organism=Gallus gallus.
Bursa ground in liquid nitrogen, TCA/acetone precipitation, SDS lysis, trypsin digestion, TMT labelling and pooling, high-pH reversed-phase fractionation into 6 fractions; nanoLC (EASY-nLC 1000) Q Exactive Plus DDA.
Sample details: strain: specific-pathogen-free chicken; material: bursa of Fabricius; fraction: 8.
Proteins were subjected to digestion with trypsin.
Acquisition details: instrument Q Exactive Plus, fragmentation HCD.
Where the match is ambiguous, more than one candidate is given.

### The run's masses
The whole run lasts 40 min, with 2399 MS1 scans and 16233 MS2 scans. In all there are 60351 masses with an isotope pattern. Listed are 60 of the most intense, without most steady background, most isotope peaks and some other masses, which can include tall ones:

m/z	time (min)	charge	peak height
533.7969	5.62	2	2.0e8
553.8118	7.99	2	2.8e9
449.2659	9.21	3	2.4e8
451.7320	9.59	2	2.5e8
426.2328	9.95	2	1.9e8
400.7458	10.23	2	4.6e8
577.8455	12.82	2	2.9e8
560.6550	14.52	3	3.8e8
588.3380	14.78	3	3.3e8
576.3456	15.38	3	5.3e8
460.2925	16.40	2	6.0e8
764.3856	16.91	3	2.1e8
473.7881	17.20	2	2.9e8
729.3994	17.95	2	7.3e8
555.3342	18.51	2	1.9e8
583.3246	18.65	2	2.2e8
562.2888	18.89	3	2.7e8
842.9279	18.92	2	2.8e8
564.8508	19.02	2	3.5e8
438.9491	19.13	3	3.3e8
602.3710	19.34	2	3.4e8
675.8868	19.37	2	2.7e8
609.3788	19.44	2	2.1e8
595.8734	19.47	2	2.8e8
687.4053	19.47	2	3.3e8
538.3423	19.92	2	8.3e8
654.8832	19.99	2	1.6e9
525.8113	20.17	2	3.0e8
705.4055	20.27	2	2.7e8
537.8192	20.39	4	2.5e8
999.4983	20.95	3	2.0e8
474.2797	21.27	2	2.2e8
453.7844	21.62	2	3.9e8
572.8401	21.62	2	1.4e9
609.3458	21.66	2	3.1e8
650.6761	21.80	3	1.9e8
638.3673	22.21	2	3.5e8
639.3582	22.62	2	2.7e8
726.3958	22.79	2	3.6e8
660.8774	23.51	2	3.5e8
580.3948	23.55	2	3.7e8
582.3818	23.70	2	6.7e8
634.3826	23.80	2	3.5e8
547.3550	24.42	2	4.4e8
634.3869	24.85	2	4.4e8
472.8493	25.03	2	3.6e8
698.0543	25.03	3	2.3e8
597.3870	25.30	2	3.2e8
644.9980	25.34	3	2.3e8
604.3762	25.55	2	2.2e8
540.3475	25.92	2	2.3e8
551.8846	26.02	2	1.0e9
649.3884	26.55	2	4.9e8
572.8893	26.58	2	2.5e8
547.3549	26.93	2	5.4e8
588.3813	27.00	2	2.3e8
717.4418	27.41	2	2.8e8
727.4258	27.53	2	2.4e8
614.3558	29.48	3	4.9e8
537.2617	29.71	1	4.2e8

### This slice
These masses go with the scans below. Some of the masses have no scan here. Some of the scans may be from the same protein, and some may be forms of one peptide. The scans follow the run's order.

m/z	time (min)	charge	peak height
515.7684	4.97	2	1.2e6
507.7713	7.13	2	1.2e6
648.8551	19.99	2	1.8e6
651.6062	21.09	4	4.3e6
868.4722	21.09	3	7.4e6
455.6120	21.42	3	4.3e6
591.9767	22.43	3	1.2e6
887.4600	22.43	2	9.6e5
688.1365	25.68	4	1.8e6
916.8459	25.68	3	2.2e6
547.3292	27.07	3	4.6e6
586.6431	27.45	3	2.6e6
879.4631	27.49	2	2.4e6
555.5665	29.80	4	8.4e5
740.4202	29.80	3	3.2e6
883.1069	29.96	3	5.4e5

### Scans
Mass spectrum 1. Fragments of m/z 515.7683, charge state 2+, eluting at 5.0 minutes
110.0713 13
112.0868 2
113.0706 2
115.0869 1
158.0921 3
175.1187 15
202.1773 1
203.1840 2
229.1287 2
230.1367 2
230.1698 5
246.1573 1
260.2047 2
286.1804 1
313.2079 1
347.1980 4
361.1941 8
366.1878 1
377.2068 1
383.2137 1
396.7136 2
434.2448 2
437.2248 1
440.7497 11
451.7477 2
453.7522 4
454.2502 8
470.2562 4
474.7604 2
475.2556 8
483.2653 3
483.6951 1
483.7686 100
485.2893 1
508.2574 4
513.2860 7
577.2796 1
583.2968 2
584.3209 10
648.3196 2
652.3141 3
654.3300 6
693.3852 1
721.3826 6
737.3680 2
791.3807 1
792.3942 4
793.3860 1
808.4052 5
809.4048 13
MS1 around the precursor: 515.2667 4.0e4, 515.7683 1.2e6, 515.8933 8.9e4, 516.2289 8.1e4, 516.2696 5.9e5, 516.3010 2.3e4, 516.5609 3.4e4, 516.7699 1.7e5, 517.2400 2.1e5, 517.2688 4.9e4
Matches:
  (tmt)-M(ox)AEAHAR (confidence 0.99)
Source protein: DNA replication licensing factor MCM2 (RCJMB04_4e20, Q5ZLZ1)
Ions assigned:
110.0713 13 imm. H
112.0868 2 imm. R-NH3
113.0706 2 none
115.0869 1 none
158.0921 3 y1-NH3
175.1187 15 y1
202.1773 1 none
203.1840 2 none
229.1287 2 y2-NH3
230.1367 2 none
230.1698 5 intact tag
246.1573 1 y2
260.2047 2 none
286.1804 1 none
313.2079 1 none
347.1980 4 none
361.1941 8 none
366.1878 1 y3-NH3
377.2068 1 b1
383.2137 1 y3
396.7136 2 none
434.2448 2 none
437.2248 1 y4-NH3
440.7497 11 none
451.7477 2 none
453.7522 4 none
454.2502 8 y4
470.2562 4 none
474.7604 2 none
475.2556 8 none
483.2653 3 none
483.6951 1 none
483.7686 100 precursor-CH4SO++
485.2893 1 none
508.2574 4 none
513.2860 7 b3-CH4SO
577.2796 1 b3
583.2968 2 y5
584.3209 10 b4-CH4SO
648.3196 2 b4
652.3141 3 none
654.3300 6 y6
693.3852 1 none
721.3826 6 b5-CH4SO
737.3680 2 none
791.3807 1 none
792.3942 4 none
793.3860 1 none
808.4052 5 none
809.4048 13 none

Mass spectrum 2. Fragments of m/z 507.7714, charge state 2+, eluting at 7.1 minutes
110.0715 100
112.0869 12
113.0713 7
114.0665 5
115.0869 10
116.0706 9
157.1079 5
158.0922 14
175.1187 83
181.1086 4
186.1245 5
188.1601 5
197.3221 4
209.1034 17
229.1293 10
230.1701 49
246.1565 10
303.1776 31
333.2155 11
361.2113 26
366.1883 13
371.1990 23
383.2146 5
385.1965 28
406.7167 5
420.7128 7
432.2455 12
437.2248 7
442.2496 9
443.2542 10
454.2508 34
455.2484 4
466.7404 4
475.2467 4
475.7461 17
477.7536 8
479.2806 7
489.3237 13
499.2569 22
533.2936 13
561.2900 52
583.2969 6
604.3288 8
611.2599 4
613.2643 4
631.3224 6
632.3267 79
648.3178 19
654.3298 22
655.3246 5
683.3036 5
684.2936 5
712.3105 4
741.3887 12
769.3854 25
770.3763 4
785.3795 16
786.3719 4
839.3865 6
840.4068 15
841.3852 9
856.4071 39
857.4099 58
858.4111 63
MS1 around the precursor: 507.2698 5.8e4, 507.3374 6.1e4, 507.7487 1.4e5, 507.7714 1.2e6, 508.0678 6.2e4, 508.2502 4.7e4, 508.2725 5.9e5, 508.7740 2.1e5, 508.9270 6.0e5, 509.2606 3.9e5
Compared with scan 1, this peptide measures about 15.99 Da lighter. The peaks in common include that scan's y1, y2, y3, y4, y5 and y6. Moved by the same mass: scan 1's b1 to 361.2113, b3 to 561.2900, b4 to 632.3267.
Matches:
  (tmt)-MAEAHAR (confidence 0.99)
Source protein: DNA replication licensing factor MCM2 (RCJMB04_4e20, Q5ZLZ1)
Ions assigned:
110.0715 100 imm. H
112.0869 12 imm. R-NH3
113.0713 7 none
114.0665 5 none
115.0869 10 none
116.0706 9 none
157.1079 5 y1-H2O
158.0922 14 y1-NH3
175.1187 83 y1
181.1086 4 internal AH-CO
186.1245 5 none
188.1601 5 none
197.3221 4 none
209.1034 17 internal AH
229.1293 10 y2-NH3
230.1701 49 intact tag
246.1565 10 y2
303.1776 31 none
333.2155 11 a1
361.2113 26 b1
366.1883 13 y3-NH3
371.1990 23 none
383.2146 5 y3
385.1965 28 b5++
406.7167 5 none
420.7128 7 b6++
432.2455 12 b2
437.2248 7 y4-NH3
442.2496 9 none
443.2542 10 none
454.2508 34 y4
455.2484 4 none
466.7404 4 none
475.2467 4 none
475.7461 17 none
477.7536 8 none
479.2806 7 none
489.3237 13 none
499.2569 22 precursor-NH3++
533.2936 13 a3
561.2900 52 b3
583.2969 6 y5
604.3288 8 a4
611.2599 4 none
613.2643 4 none
631.3224 6 none
632.3267 79 b4
648.3178 19 none
654.3298 22 y6
655.3246 5 none
683.3036 5 none
684.2936 5 none
712.3105 4 none
741.3887 12 a5
769.3854 25 b5
770.3763 4 none
785.3795 16 none
786.3719 4 none
839.3865 6 none
840.4068 15 none
841.3852 9 none
856.4071 39 none
857.4099 58 none
858.4111 63 none

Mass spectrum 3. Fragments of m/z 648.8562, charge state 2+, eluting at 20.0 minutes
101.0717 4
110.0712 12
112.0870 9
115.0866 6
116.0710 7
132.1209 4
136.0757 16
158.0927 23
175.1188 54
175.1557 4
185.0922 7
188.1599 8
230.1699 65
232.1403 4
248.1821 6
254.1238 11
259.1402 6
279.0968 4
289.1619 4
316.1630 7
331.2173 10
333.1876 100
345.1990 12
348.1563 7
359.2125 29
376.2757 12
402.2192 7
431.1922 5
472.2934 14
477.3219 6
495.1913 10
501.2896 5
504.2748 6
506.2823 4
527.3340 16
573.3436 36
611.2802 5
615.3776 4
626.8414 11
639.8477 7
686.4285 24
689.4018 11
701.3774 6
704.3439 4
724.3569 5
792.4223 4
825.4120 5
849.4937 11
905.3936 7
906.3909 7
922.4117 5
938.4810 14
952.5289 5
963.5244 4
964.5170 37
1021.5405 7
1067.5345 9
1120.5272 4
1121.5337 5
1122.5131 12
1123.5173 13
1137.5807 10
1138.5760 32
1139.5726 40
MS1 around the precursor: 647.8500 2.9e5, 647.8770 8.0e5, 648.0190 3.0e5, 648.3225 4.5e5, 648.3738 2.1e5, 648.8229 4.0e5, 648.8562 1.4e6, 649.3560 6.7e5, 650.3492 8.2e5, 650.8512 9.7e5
Matches:
  (tmt)-ELTLYDGTR (confidence 0.99)
Source protein: von Willebrand factor A domain-containing protein 8 (VWA8, A0A8V0XCZ9)
Ions assigned:
101.0717 4 none
110.0712 12 none
112.0870 9 imm. R-NH3
115.0866 6 none
116.0710 7 none
132.1209 4 none
136.0757 16 imm. Y
158.0927 23 y1-NH3
175.1188 54 y1
175.1557 4 none
185.0922 7 none
188.1599 8 none
230.1699 65 intact tag
232.1403 4 none
248.1821 6 none
254.1238 11 none
259.1402 6 y2-NH3
279.0968 4 internal YD
289.1619 4 none
316.1630 7 y3-NH3
331.2173 10 a1
333.1876 100 y3
345.1990 12 none
348.1563 7 none
359.2125 29 b1
376.2757 12 none
402.2192 7 none
431.1922 5 y4-NH3
472.2934 14 b2
477.3219 6 none
495.1913 10 none
501.2896 5 none
504.2748 6 none
506.2823 4 none
527.3340 16 none
573.3436 36 b3
611.2802 5 y5
615.3776 4 none
626.8414 11 none
639.8477 7 precursor-H2O++
686.4285 24 b4
689.4018 11 none
701.3774 6 none
704.3439 4 none
724.3569 5 y6
792.4223 4 none
825.4120 5 y7
849.4937 11 b5
905.3936 7 none
906.3909 7 none
922.4117 5 none
938.4810 14 none
952.5289 5 none
963.5244 4 none
964.5170 37 b6
1021.5405 7 b7
1067.5345 9 none
1120.5272 4 none
1121.5337 5 none
1122.5131 12 none
1123.5173 13 none
1137.5807 10 none
1138.5760 32 none
1139.5726 40 none

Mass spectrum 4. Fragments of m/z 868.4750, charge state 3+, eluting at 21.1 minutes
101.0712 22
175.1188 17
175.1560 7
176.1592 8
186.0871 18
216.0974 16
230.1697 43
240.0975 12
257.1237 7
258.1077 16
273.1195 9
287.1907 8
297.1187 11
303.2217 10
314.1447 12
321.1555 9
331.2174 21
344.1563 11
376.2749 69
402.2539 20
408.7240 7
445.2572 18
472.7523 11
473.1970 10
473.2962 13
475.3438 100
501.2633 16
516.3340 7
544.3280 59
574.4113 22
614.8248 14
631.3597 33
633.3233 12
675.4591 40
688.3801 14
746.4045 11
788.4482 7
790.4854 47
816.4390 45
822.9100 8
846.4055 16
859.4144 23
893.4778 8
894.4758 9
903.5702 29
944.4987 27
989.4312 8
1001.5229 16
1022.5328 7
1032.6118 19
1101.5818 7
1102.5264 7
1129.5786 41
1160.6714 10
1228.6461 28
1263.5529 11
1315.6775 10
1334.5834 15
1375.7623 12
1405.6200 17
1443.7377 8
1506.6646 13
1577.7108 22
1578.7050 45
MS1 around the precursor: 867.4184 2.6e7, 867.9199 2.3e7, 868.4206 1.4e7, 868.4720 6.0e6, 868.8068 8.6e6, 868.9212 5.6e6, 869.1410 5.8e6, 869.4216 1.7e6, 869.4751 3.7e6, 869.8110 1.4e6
Matches:
  (tmt)-GSAVSGQQGQVSQQEIDTVVK(tmt) (confidence 0.99)
Source protein: Lectin, mannose binding 1 like (LMAN1L, Q5F3E6)
Ions assigned:
101.0712 22 imm. Q
175.1188 17 none
175.1560 7 none
176.1592 8 none
186.0871 18 internal GQ
216.0974 16 internal SQ
230.1697 43 intact tag
240.0975 12 internal QE-H2O
257.1237 7 internal QQ
258.1077 16 internal QE
273.1195 9 internal SGQ
287.1907 8 b1
297.1187 11 none
303.2217 10 none
314.1447 12 internal GQQ
321.1555 9 none
331.2174 21 none
344.1563 11 internal SQQ
376.2749 69 y1
402.2539 20 none
408.7240 7 none
445.2572 18 b3
472.7523 11 none
473.1970 10 internal SQQE
473.2962 13 none
475.3438 100 y2
501.2633 16 none
516.3340 7 a4
544.3280 59 b4
574.4113 22 y3
614.8248 14 none
631.3597 33 b5
633.3233 12 none
675.4591 40 y4
688.3801 14 b6
746.4045 11 none
788.4482 7 a7
790.4854 47 y5
816.4390 45 b7
822.9100 8 none
846.4055 16 none
859.4144 23 none
893.4778 8 none
894.4758 9 none
903.5702 29 y6
944.4987 27 b8
989.4312 8 none
1001.5229 16 b9
1022.5328 7 none
1032.6118 19 y7
1101.5818 7 a10
1102.5264 7 none
1129.5786 41 b10
1160.6714 10 y8
1228.6461 28 b11
1263.5529 11 none
1315.6775 10 b12
1334.5834 15 none
1375.7623 12 y10
1405.6200 17 none
1443.7377 8 b13
1506.6646 13 none
1577.7108 22 none
1578.7050 45 none

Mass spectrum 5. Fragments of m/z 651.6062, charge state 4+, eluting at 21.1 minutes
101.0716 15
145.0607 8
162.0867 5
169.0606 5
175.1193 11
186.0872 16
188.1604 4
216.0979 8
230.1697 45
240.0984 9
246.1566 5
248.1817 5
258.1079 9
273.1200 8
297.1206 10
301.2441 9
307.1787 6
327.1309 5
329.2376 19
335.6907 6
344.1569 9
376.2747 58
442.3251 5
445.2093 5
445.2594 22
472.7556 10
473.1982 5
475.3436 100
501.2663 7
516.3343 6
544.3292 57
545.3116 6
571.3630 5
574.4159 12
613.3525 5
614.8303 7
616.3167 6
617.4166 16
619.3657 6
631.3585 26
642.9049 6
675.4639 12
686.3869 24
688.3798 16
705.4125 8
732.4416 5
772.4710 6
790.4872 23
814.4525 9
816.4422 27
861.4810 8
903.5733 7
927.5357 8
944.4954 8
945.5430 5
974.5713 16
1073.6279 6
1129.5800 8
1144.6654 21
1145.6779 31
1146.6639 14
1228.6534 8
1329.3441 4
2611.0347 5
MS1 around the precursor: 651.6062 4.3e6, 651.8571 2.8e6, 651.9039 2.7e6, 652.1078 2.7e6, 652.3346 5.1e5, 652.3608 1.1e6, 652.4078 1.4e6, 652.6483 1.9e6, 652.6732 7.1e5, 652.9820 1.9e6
Same neutral mass as scan 4, in a different charge state and at about the same time. Recurring here: scan 4's b10, b11, y1, y2, y3, y4, y5 and y6.
Matches:
  (tmt)-GSAVSGQQGQVSQQEIDTVVK(tmt) (confidence 0.99)
Source protein: Lectin, mannose binding 1 like (LMAN1L, Q5F3E6)
Ions assigned:
101.0716 15 imm. Q
145.0607 8 internal SG
162.0867 5 none
169.0606 5 none
175.1193 11 none
186.0872 16 internal GQ
188.1604 4 none
216.0979 8 internal SQ
230.1697 45 intact tag
240.0984 9 internal QE-H2O
246.1566 5 none
248.1817 5 none
258.1079 9 internal QE
273.1200 8 internal SGQ
297.1206 10 none
301.2441 9 none
307.1787 6 none
327.1309 5 none
329.2376 19 none
335.6907 6 none
344.1569 9 internal SQQ
376.2747 58 y1
442.3251 5 none
445.2093 5 none
445.2594 22 b3
472.7556 10 none
473.1982 5 internal SQQE
475.3436 100 y2
501.2663 7 none
516.3343 6 a4
544.3292 57 b4
545.3116 6 none
571.3630 5 none
574.4159 12 y3
613.3525 5 b5-H2O
614.8303 7 none
616.3167 6 none
617.4166 16 none
619.3657 6 none
631.3585 26 b5
642.9049 6 none
675.4639 12 y4
686.3869 24 none
688.3798 16 b6
705.4125 8 none
732.4416 5 none
772.4710 6 y5-H2O
790.4872 23 y5
814.4525 9 none
816.4422 27 b7
861.4810 8 none
903.5733 7 y6
927.5357 8 none
944.4954 8 b8
945.5430 5 none
974.5713 16 none
1073.6279 6 none
1129.5800 8 b10
1144.6654 21 none
1145.6779 31 none
1146.6639 14 none
1228.6534 8 b11
1329.3441 4 none
2611.0347 5 none

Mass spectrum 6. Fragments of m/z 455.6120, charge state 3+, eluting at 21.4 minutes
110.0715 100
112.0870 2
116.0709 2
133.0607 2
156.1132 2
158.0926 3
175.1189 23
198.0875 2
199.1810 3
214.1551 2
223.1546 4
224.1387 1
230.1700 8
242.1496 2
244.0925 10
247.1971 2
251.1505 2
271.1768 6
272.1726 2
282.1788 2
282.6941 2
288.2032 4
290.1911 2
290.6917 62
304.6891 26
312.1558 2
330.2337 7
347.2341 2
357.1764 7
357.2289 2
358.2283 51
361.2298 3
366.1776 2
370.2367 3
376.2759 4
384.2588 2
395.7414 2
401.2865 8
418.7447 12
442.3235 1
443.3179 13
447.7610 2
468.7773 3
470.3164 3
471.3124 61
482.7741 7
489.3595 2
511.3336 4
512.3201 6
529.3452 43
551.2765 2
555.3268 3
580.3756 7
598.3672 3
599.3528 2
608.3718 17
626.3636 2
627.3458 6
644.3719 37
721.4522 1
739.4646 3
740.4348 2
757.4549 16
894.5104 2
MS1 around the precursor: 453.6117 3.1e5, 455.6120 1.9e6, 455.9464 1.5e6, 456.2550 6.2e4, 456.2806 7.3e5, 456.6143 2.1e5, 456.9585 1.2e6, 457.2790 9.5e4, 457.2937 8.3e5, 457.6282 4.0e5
Matches:
  (tmt)-QLHLN(deam)QLIR (confidence 0.99)
Source protein: DNA replication licensing factor MCM2 (RCJMB04_4e20, Q5ZLZ1)
Ions assigned:
110.0715 100 imm. H
112.0870 2 imm. R-NH3
116.0709 2 none
133.0607 2 none
156.1132 2 none
158.0926 3 y1-NH3
175.1189 23 y1
198.0875 2 none
199.1810 3 none
214.1551 2 internal QL-CO
223.1546 4 internal LH-CO
224.1387 1 none
230.1700 8 intact tag
242.1496 2 internal QL
244.0925 10 internal N(deam)Q
247.1971 2 none
251.1505 2 internal LH
271.1768 6 y2-NH3
272.1726 2 none
282.1788 2 none
282.6941 2 none
288.2032 4 y2
290.1911 2 none
290.6917 62 none
304.6891 26 b3++
312.1558 2 none
330.2337 7 a1
347.2341 2 none
357.1764 7 internal LN(deam)Q
357.2289 2 none
358.2283 51 b1
361.2298 3 b4++
366.1776 2 internal HLN(deam)
370.2367 3 none
376.2759 4 none
384.2588 2 y3-NH3
395.7414 2 none
401.2865 8 y3
418.7447 12 b5++
442.3235 1 none
443.3179 13 a2
447.7610 2 y7++
468.7773 3 none
470.3164 3 none
471.3124 61 b2
482.7741 7 b6++
489.3595 2 none
511.3336 4 y4-H2O
512.3201 6 y4-NH3
529.3452 43 y4
551.2765 2 none
555.3268 3 none
580.3756 7 a3
598.3672 3 none
599.3528 2 none
608.3718 17 b3
626.3636 2 none
627.3458 6 y5-NH3
644.3719 37 y5
721.4522 1 b4
739.4646 3 none
740.4348 2 y6-NH3
757.4549 16 y6
894.5104 2 y7

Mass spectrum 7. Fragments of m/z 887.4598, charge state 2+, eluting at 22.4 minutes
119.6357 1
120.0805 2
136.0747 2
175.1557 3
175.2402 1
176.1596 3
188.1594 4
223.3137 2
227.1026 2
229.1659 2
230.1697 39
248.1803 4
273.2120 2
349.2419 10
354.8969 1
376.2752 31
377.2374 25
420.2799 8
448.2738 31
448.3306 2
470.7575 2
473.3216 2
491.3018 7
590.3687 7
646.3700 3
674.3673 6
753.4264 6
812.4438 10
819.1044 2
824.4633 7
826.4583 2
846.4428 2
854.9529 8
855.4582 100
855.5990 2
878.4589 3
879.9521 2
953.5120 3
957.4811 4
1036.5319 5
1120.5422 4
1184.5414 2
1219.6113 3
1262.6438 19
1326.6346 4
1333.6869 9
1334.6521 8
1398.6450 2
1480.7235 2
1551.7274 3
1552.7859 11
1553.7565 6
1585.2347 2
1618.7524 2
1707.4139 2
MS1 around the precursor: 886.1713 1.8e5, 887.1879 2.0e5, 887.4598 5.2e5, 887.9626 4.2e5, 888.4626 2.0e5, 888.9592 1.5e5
Matches:
  (tmt)-FAPEM(ox)EAYVDK(tmt) (confidence 0.99)
Source protein: MYB binding protein 1a (MYBBP1A, A0A8V1AI99)
Ions assigned:
119.6357 1 none
120.0805 2 imm. F
136.0747 2 imm. Y
175.1557 3 none
175.2402 1 none
176.1596 3 none
188.1594 4 none
223.3137 2 none
227.1026 2 none
229.1659 2 none
230.1697 39 intact tag
248.1803 4 none
273.2120 2 none
349.2419 10 a1
354.8969 1 none
376.2752 31 y1
377.2374 25 b1
420.2799 8 a2
448.2738 31 b2
448.3306 2 none
470.7575 2 none
473.3216 2 none
491.3018 7 y2
590.3687 7 y3
646.3700 3 a4
674.3673 6 b4
753.4264 6 y4
812.4438 10 none
819.1044 2 none
824.4633 7 y5
826.4583 2 none
846.4428 2 none
854.9529 8 none
855.4582 100 precursor-CH4SO++
855.5990 2 none
878.4589 3 precursor-H2O++
879.9521 2 none
953.5120 3 y6
957.4811 4 b7-CH4SO
1036.5319 5 none
1120.5422 4 b8-CH4SO
1184.5414 2 b8
1219.6113 3 b9-CH4SO
1262.6438 19 y9-CH4SO
1326.6346 4 y9
1333.6869 9 y10-CH4SO
1334.6521 8 none
1398.6450 2 b10
1480.7235 2 none
1551.7274 3 none
1552.7859 11 none
1553.7565 6 none
1585.2347 2 none
1618.7524 2 none
1707.4139 2 none

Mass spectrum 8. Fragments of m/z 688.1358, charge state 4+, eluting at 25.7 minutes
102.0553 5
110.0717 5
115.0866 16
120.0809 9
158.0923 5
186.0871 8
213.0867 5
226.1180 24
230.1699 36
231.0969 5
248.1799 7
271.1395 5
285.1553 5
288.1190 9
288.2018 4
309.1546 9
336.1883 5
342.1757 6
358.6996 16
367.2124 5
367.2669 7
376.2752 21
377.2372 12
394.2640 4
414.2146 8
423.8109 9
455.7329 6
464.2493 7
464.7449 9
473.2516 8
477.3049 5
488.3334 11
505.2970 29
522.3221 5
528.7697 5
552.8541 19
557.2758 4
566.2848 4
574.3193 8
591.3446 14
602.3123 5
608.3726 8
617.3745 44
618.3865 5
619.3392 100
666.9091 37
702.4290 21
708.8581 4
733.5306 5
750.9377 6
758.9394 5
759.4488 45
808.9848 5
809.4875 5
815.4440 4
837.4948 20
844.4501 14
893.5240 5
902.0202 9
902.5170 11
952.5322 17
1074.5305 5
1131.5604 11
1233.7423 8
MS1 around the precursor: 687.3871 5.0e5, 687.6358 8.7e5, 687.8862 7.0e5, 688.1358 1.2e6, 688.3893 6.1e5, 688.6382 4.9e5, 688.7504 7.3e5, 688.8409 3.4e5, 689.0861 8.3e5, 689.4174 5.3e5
Matches:
  (tmt)-FQNPQTEGVNAVEEEIK(tmt)K(tmt) at M+2 (confidence 0.99)
Source protein: non-specific serine/threonine protein kinase (AAK1, A0A8V0Z2Z3)
Ions assigned:
102.0553 5 imm. E
110.0717 5 none
115.0866 16 none
120.0809 9 imm. F
158.0923 5 internal NA-CO
186.0871 8 internal NA
213.0867 5 internal TE-H2O
226.1180 24 internal PQ
230.1699 36 intact tag
231.0969 5 internal TE
248.1799 7 none
271.1395 5 internal GVN
285.1553 5 internal VNA
288.1190 9 internal TEG
288.2018 4 none
309.1546 9 none
336.1883 5 none
342.1757 6 internal GVNA
358.6996 16 none
367.2124 5 none
367.2669 7 y2++
376.2752 21 y1
377.2372 12 b1
394.2640 4 none
414.2146 8 none
423.8109 9 y3++
455.7329 6 none
464.2493 7 none
464.7449 9 none
473.2516 8 none
477.3049 5 a2
488.3334 11 y4++
505.2970 29 b2
522.3221 5 none
528.7697 5 none
552.8541 19 y5++
557.2758 4 none
566.2848 4 none
574.3193 8 none
591.3446 14 a3
602.3123 5 b3-NH3
608.3726 8 y6-H2O++
617.3745 44 y6++
618.3865 5 none
619.3392 100 b3
666.9091 37 y7++
702.4290 21 y8++
708.8581 4 none
733.5306 5 y2
750.9377 6 y9-NH3++
758.9394 5 none
759.4488 45 y9++
808.9848 5 y10++
809.4875 5 y10++ isotope
815.4440 4 none
837.4948 20 y11++
844.4501 14 b5
893.5240 5 none
902.0202 9 y12++
902.5170 11 y12++ isotope
952.5322 17 y13++
1074.5305 5 b7
1131.5604 11 b8
1233.7423 8 y6

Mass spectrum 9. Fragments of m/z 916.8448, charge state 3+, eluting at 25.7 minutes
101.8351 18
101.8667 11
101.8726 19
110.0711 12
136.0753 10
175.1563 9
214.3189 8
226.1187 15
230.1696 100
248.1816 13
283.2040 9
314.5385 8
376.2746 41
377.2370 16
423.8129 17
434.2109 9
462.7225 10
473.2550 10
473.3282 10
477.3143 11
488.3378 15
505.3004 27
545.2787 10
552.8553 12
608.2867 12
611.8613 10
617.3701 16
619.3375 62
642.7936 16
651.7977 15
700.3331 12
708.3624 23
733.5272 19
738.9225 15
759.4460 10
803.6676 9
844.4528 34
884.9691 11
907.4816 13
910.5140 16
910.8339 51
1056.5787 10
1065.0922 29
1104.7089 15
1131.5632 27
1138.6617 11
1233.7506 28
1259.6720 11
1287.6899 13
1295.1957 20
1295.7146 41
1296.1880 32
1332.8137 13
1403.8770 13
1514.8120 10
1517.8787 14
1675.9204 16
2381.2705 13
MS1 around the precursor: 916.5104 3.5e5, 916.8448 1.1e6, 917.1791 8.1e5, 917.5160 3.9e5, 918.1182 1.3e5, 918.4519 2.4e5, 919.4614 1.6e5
Matches:
  (tmt)-FQNPQTEGVNAVEEEIK(tmt)K(tmt) at M+1 (confidence 0.99)
Source protein: non-specific serine/threonine protein kinase (AAK1, A0A8V0Z2Z3)
Ions assigned:
101.8351 18 none
101.8667 11 none
101.8726 19 none
110.0711 12 none
136.0753 10 none
175.1563 9 none
214.3189 8 none
226.1187 15 internal PQ
230.1696 100 intact tag
248.1816 13 none
283.2040 9 none
314.5385 8 none
376.2746 41 y1
377.2370 16 b1
423.8129 17 y3++
434.2109 9 none
462.7225 10 none
473.2550 10 none
473.3282 10 none
477.3143 11 none
488.3378 15 y4++
505.3004 27 b2
545.2787 10 none
552.8553 12 y5++
608.2867 12 none
611.8613 10 none
617.3701 16 y6++
619.3375 62 b3
642.7936 16 none
651.7977 15 none
700.3331 12 none
708.3624 23 none
733.5272 19 y2
738.9225 15 none
759.4460 10 y9++
803.6676 9 none
844.4528 34 b5
884.9691 11 none
907.4816 13 none
910.5140 16 precursor-H2O+++
910.8339 51 precursor-NH3+++
1056.5787 10 y15-NH3++
1065.0922 29 y15++
1104.7089 15 y5
1131.5632 27 b8
1138.6617 11 none
1233.7506 28 y6
1259.6720 11 none
1287.6899 13 none
1295.1957 20 none
1295.7146 41 none
1296.1880 32 none
1332.8137 13 y7
1403.8770 13 y8
1514.8120 10 none
1517.8787 14 y9
1675.9204 16 none
2381.2705 13 none

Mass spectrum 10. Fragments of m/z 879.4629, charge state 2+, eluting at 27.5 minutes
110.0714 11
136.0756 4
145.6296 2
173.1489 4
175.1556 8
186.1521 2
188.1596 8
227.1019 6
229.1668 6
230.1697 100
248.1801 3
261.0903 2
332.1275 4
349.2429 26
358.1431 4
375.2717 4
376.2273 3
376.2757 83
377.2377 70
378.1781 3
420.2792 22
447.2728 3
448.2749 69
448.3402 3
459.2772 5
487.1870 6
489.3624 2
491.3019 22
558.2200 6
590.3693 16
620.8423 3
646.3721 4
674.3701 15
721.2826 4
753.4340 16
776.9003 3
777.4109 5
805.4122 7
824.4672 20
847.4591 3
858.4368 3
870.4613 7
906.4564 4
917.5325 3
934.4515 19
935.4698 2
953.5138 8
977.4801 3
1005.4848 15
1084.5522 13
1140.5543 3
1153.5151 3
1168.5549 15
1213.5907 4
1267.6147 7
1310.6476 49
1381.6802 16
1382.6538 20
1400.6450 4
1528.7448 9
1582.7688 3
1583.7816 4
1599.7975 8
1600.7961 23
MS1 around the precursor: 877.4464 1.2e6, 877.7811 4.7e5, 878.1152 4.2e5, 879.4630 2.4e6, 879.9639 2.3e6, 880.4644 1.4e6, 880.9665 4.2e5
Relative to scan 7, the neutral mass is about 15.99 Da lighter. Shared peaks include scan 7's b2, b4, y1, y2, y3, y4, y5 and y6. Shifted by that mass: that scan's b8 to 1168.5549, b10 to 1382.6538, y9 to 1310.6476.
Matches:
  (tmt)-FAPEMEAYVDK(tmt) (confidence 0.99)
Source protein: MYB binding protein 1a (MYBBP1A, A0A8V1AI99)
Ions assigned:
110.0714 11 none
136.0756 4 imm. Y
145.6296 2 none
173.1489 4 none
175.1556 8 none
186.1521 2 none
188.1596 8 none
227.1019 6 internal PE
229.1668 6 none
230.1697 100 intact tag
248.1801 3 none
261.0903 2 internal EM
332.1275 4 internal MEA
349.2429 26 a1
358.1431 4 internal PEM
375.2717 4 none
376.2273 3 none
376.2757 83 y1
377.2377 70 b1
378.1781 3 none
420.2792 22 a2
447.2728 3 none
448.2749 69 b2
448.3402 3 none
459.2772 5 none
487.1870 6 internal PEME
489.3624 2 none
491.3019 22 y2
558.2200 6 internal PEMEA
590.3693 16 y3
620.8423 3 none
646.3721 4 a4
674.3701 15 b4
721.2826 4 internal PEMEAY
753.4340 16 y4
776.9003 3 none
777.4109 5 a5
805.4122 7 b5
824.4672 20 y5
847.4591 3 none
858.4368 3 none
870.4613 7 precursor-H2O++
906.4564 4 a6
917.5325 3 none
934.4515 19 b6
935.4698 2 none
953.5138 8 y6
977.4801 3 none
1005.4848 15 b7
1084.5522 13 y7
1140.5543 3 a8
1153.5151 3 none
1168.5549 15 b8
1213.5907 4 y8
1267.6147 7 b9
1310.6476 49 y9
1381.6802 16 y10
1382.6538 20 b10
1400.6450 4 none
1528.7448 9 none
1582.7688 3 none
1583.7816 4 none
1599.7975 8 none
1600.7961 23 none

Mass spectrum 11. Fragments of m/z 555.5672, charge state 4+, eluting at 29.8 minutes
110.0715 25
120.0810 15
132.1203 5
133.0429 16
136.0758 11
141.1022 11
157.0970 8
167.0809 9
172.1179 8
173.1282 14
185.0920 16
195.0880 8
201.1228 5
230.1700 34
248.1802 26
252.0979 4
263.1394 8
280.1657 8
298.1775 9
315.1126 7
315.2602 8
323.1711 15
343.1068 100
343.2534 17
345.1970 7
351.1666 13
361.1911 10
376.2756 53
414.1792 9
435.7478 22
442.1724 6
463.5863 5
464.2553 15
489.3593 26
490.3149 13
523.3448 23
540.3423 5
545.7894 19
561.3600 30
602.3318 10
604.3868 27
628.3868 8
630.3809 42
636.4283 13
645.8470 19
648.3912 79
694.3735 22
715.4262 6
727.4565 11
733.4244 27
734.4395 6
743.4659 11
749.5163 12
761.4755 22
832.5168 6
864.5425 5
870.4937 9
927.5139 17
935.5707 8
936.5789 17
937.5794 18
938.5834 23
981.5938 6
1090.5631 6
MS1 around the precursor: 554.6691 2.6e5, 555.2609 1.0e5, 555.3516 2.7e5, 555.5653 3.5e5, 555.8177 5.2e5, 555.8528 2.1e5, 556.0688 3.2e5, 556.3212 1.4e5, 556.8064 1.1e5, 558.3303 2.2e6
Matches:
  (tmt)-IFASIAPSIYGHEDIK(tmt) (confidence 0.99)
Source protein: DNA replication licensing factor MCM2 (RCJMB04_4e20, Q5ZLZ1)
Ions assigned:
110.0715 25 imm. H
120.0810 15 imm. F
132.1203 5 none
133.0429 16 none
136.0758 11 imm. Y
141.1022 11 none
157.0970 8 internal PS-CO
167.0809 9 internal PS-H2O
172.1179 8 none
173.1282 14 internal SI-CO
185.0920 16 internal PS
195.0880 8 internal GH
201.1228 5 internal SI
230.1700 34 intact tag
248.1802 26 none
252.0979 4 none
263.1394 8 none
280.1657 8 internal PSI-H2O
298.1775 9 internal PSI
315.1126 7 none
315.2602 8 a1
323.1711 15 none
343.1068 100 none
343.2534 17 b1
345.1970 7 none
351.1666 13 none
361.1911 10 none
376.2756 53 y1
414.1792 9 none
435.7478 22 y5++
442.1724 6 none
463.5863 5 none
464.2553 15 y6++
489.3593 26 y2
490.3149 13 none
523.3448 23 none
540.3423 5 none
545.7894 19 y7++
561.3600 30 b3
602.3318 10 y8++
604.3868 27 y3
628.3868 8 none
630.3809 42 b4-H2O
636.4283 13 none
645.8470 19 y9++
648.3912 79 b4
694.3735 22 y10++
715.4262 6 none
727.4565 11 none
733.4244 27 y4
734.4395 6 none
743.4659 11 b5-H2O
749.5163 12 none
761.4755 22 b5
832.5168 6 b6
864.5425 5 none
870.4937 9 y5
927.5139 17 y6
935.5707 8 none
936.5789 17 none
937.5794 18 none
938.5834 23 none
981.5938 6 none
1090.5631 6 y7

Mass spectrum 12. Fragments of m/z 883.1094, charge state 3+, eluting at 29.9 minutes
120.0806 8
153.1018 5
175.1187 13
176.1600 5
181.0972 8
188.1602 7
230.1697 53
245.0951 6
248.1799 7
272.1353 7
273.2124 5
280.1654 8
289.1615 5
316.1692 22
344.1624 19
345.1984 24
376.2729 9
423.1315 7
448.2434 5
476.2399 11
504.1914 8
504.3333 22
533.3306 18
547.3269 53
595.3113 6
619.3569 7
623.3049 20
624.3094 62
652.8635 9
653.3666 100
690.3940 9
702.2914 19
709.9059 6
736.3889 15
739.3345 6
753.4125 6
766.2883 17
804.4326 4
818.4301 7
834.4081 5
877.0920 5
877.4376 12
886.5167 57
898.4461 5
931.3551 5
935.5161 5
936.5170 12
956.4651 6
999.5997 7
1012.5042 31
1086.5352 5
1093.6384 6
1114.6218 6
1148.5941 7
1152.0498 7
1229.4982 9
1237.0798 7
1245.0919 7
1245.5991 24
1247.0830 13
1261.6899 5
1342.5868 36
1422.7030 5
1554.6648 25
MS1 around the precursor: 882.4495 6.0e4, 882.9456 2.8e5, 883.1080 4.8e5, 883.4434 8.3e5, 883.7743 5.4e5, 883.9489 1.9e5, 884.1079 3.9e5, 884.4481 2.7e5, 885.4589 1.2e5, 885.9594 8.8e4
Matches:
  (tmt)-DMFLK(tmt)PDLGC(cam)C(cam)LDFSTNR (confidence 0.99)
Source protein: MYB binding protein 1a (MYBBP1A, A0A8V1AI99)
Ions assigned:
120.0806 8 imm. F
153.1018 5 none
175.1187 13 y1
176.1600 5 none
181.0972 8 none
188.1602 7 none
230.1697 53 intact tag
245.0951 6 none
248.1799 7 none
272.1353 7 y2-NH3
273.2124 5 none
280.1654 8 none
289.1615 5 y2
316.1692 22 none
344.1624 19 none
345.1984 24 b1
376.2729 9 none
423.1315 7 none
448.2434 5 a2
476.2399 11 b2
504.1914 8 none
504.3333 22 none
533.3306 18 none
547.3269 53 b5++
595.3113 6 a3
619.3569 7 none
623.3049 20 b3
624.3094 62 y5
652.8635 9 none
653.3666 100 b7++
690.3940 9 none
702.2914 19 none
709.9059 6 b8++
736.3889 15 b4
739.3345 6 y6
753.4125 6 none
766.2883 17 none
804.4326 4 none
818.4301 7 b10++
834.4081 5 y7-H2O
877.0920 5 none
877.4376 12 precursor-NH3+++
886.5167 57 none
898.4461 5 b11++
931.3551 5 none
935.5161 5 none
936.5170 12 none
956.4651 6 y14++
999.5997 7 none
1012.5042 31 b13++
1086.5352 5 y16++
1093.6384 6 b5
1114.6218 6 none
1148.5941 7 none
1152.0498 7 none
1229.4982 9 y10
1237.0798 7 none
1245.0919 7 none
1245.5991 24 none
1247.0830 13 none
1261.6899 5 none
1342.5868 36 y11
1422.7030 5 none
1554.6648 25 y13

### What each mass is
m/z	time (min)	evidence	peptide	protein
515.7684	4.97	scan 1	(tmt)-M(ox)AEAHAR	DNA replication licensing factor MCM2 (Q5ZLZ1)
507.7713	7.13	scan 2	(tmt)-MAEAHAR	DNA replication licensing factor MCM2 (Q5ZLZ1)
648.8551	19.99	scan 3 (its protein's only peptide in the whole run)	(tmt)-ELTLYDGTR	VWA8 (rests on one peptide)
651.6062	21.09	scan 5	(tmt)-GSAVSGQQGQVSQQEIDTVVK(tmt)	LMAN1L
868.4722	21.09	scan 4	(tmt)-GSAVSGQQGQVSQQEIDTVVK(tmt)	LMAN1L
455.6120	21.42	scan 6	(tmt)-QLHLN(deam)QLIR	DNA replication licensing factor MCM2 (Q5ZLZ1)
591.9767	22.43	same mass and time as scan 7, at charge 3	(tmt)-FAPEM(ox)EAYVDK(tmt)	MYBBP1A
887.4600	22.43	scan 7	(tmt)-FAPEM(ox)EAYVDK(tmt)	MYBBP1A
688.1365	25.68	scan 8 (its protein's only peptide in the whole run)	(tmt)-FQNPQTEGVNAVEEEIK(tmt)K(tmt) at M+2	AAK1 (rests on one peptide)
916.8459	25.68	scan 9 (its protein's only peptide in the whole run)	(tmt)-FQNPQTEGVNAVEEEIK(tmt)K(tmt) at M+1	AAK1 (rests on one peptide)
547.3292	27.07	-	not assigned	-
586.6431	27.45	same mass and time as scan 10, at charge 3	(tmt)-FAPEMEAYVDK(tmt)	MYBBP1A
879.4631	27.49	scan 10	(tmt)-FAPEMEAYVDK(tmt)	MYBBP1A
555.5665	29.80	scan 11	(tmt)-IFASIAPSIYGHEDIK(tmt)	DNA replication licensing factor MCM2 (Q5ZLZ1)
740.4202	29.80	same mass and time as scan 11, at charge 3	(tmt)-IFASIAPSIYGHEDIK(tmt)	DNA replication licensing factor MCM2 (Q5ZLZ1)
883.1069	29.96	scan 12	(tmt)-DMFLK(tmt)PDLGC(cam)C(cam)LDFSTNR	MYBBP1A

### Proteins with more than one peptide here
- Scans 1, 2, 6 and 11: 3 peptides of DNA replication licensing factor MCM2 (RCJMB04_4e20, Q5ZLZ1). These scans cover residues 286-294, 464-479 and 757-763 of its 888 residues.
- Scans 7, 10 and 12: 2 peptides of MYB binding protein 1a (MYBBP1A, A0A8V1AI99). These scans cover residues 350-360 and 413-430 of its 1317 residues.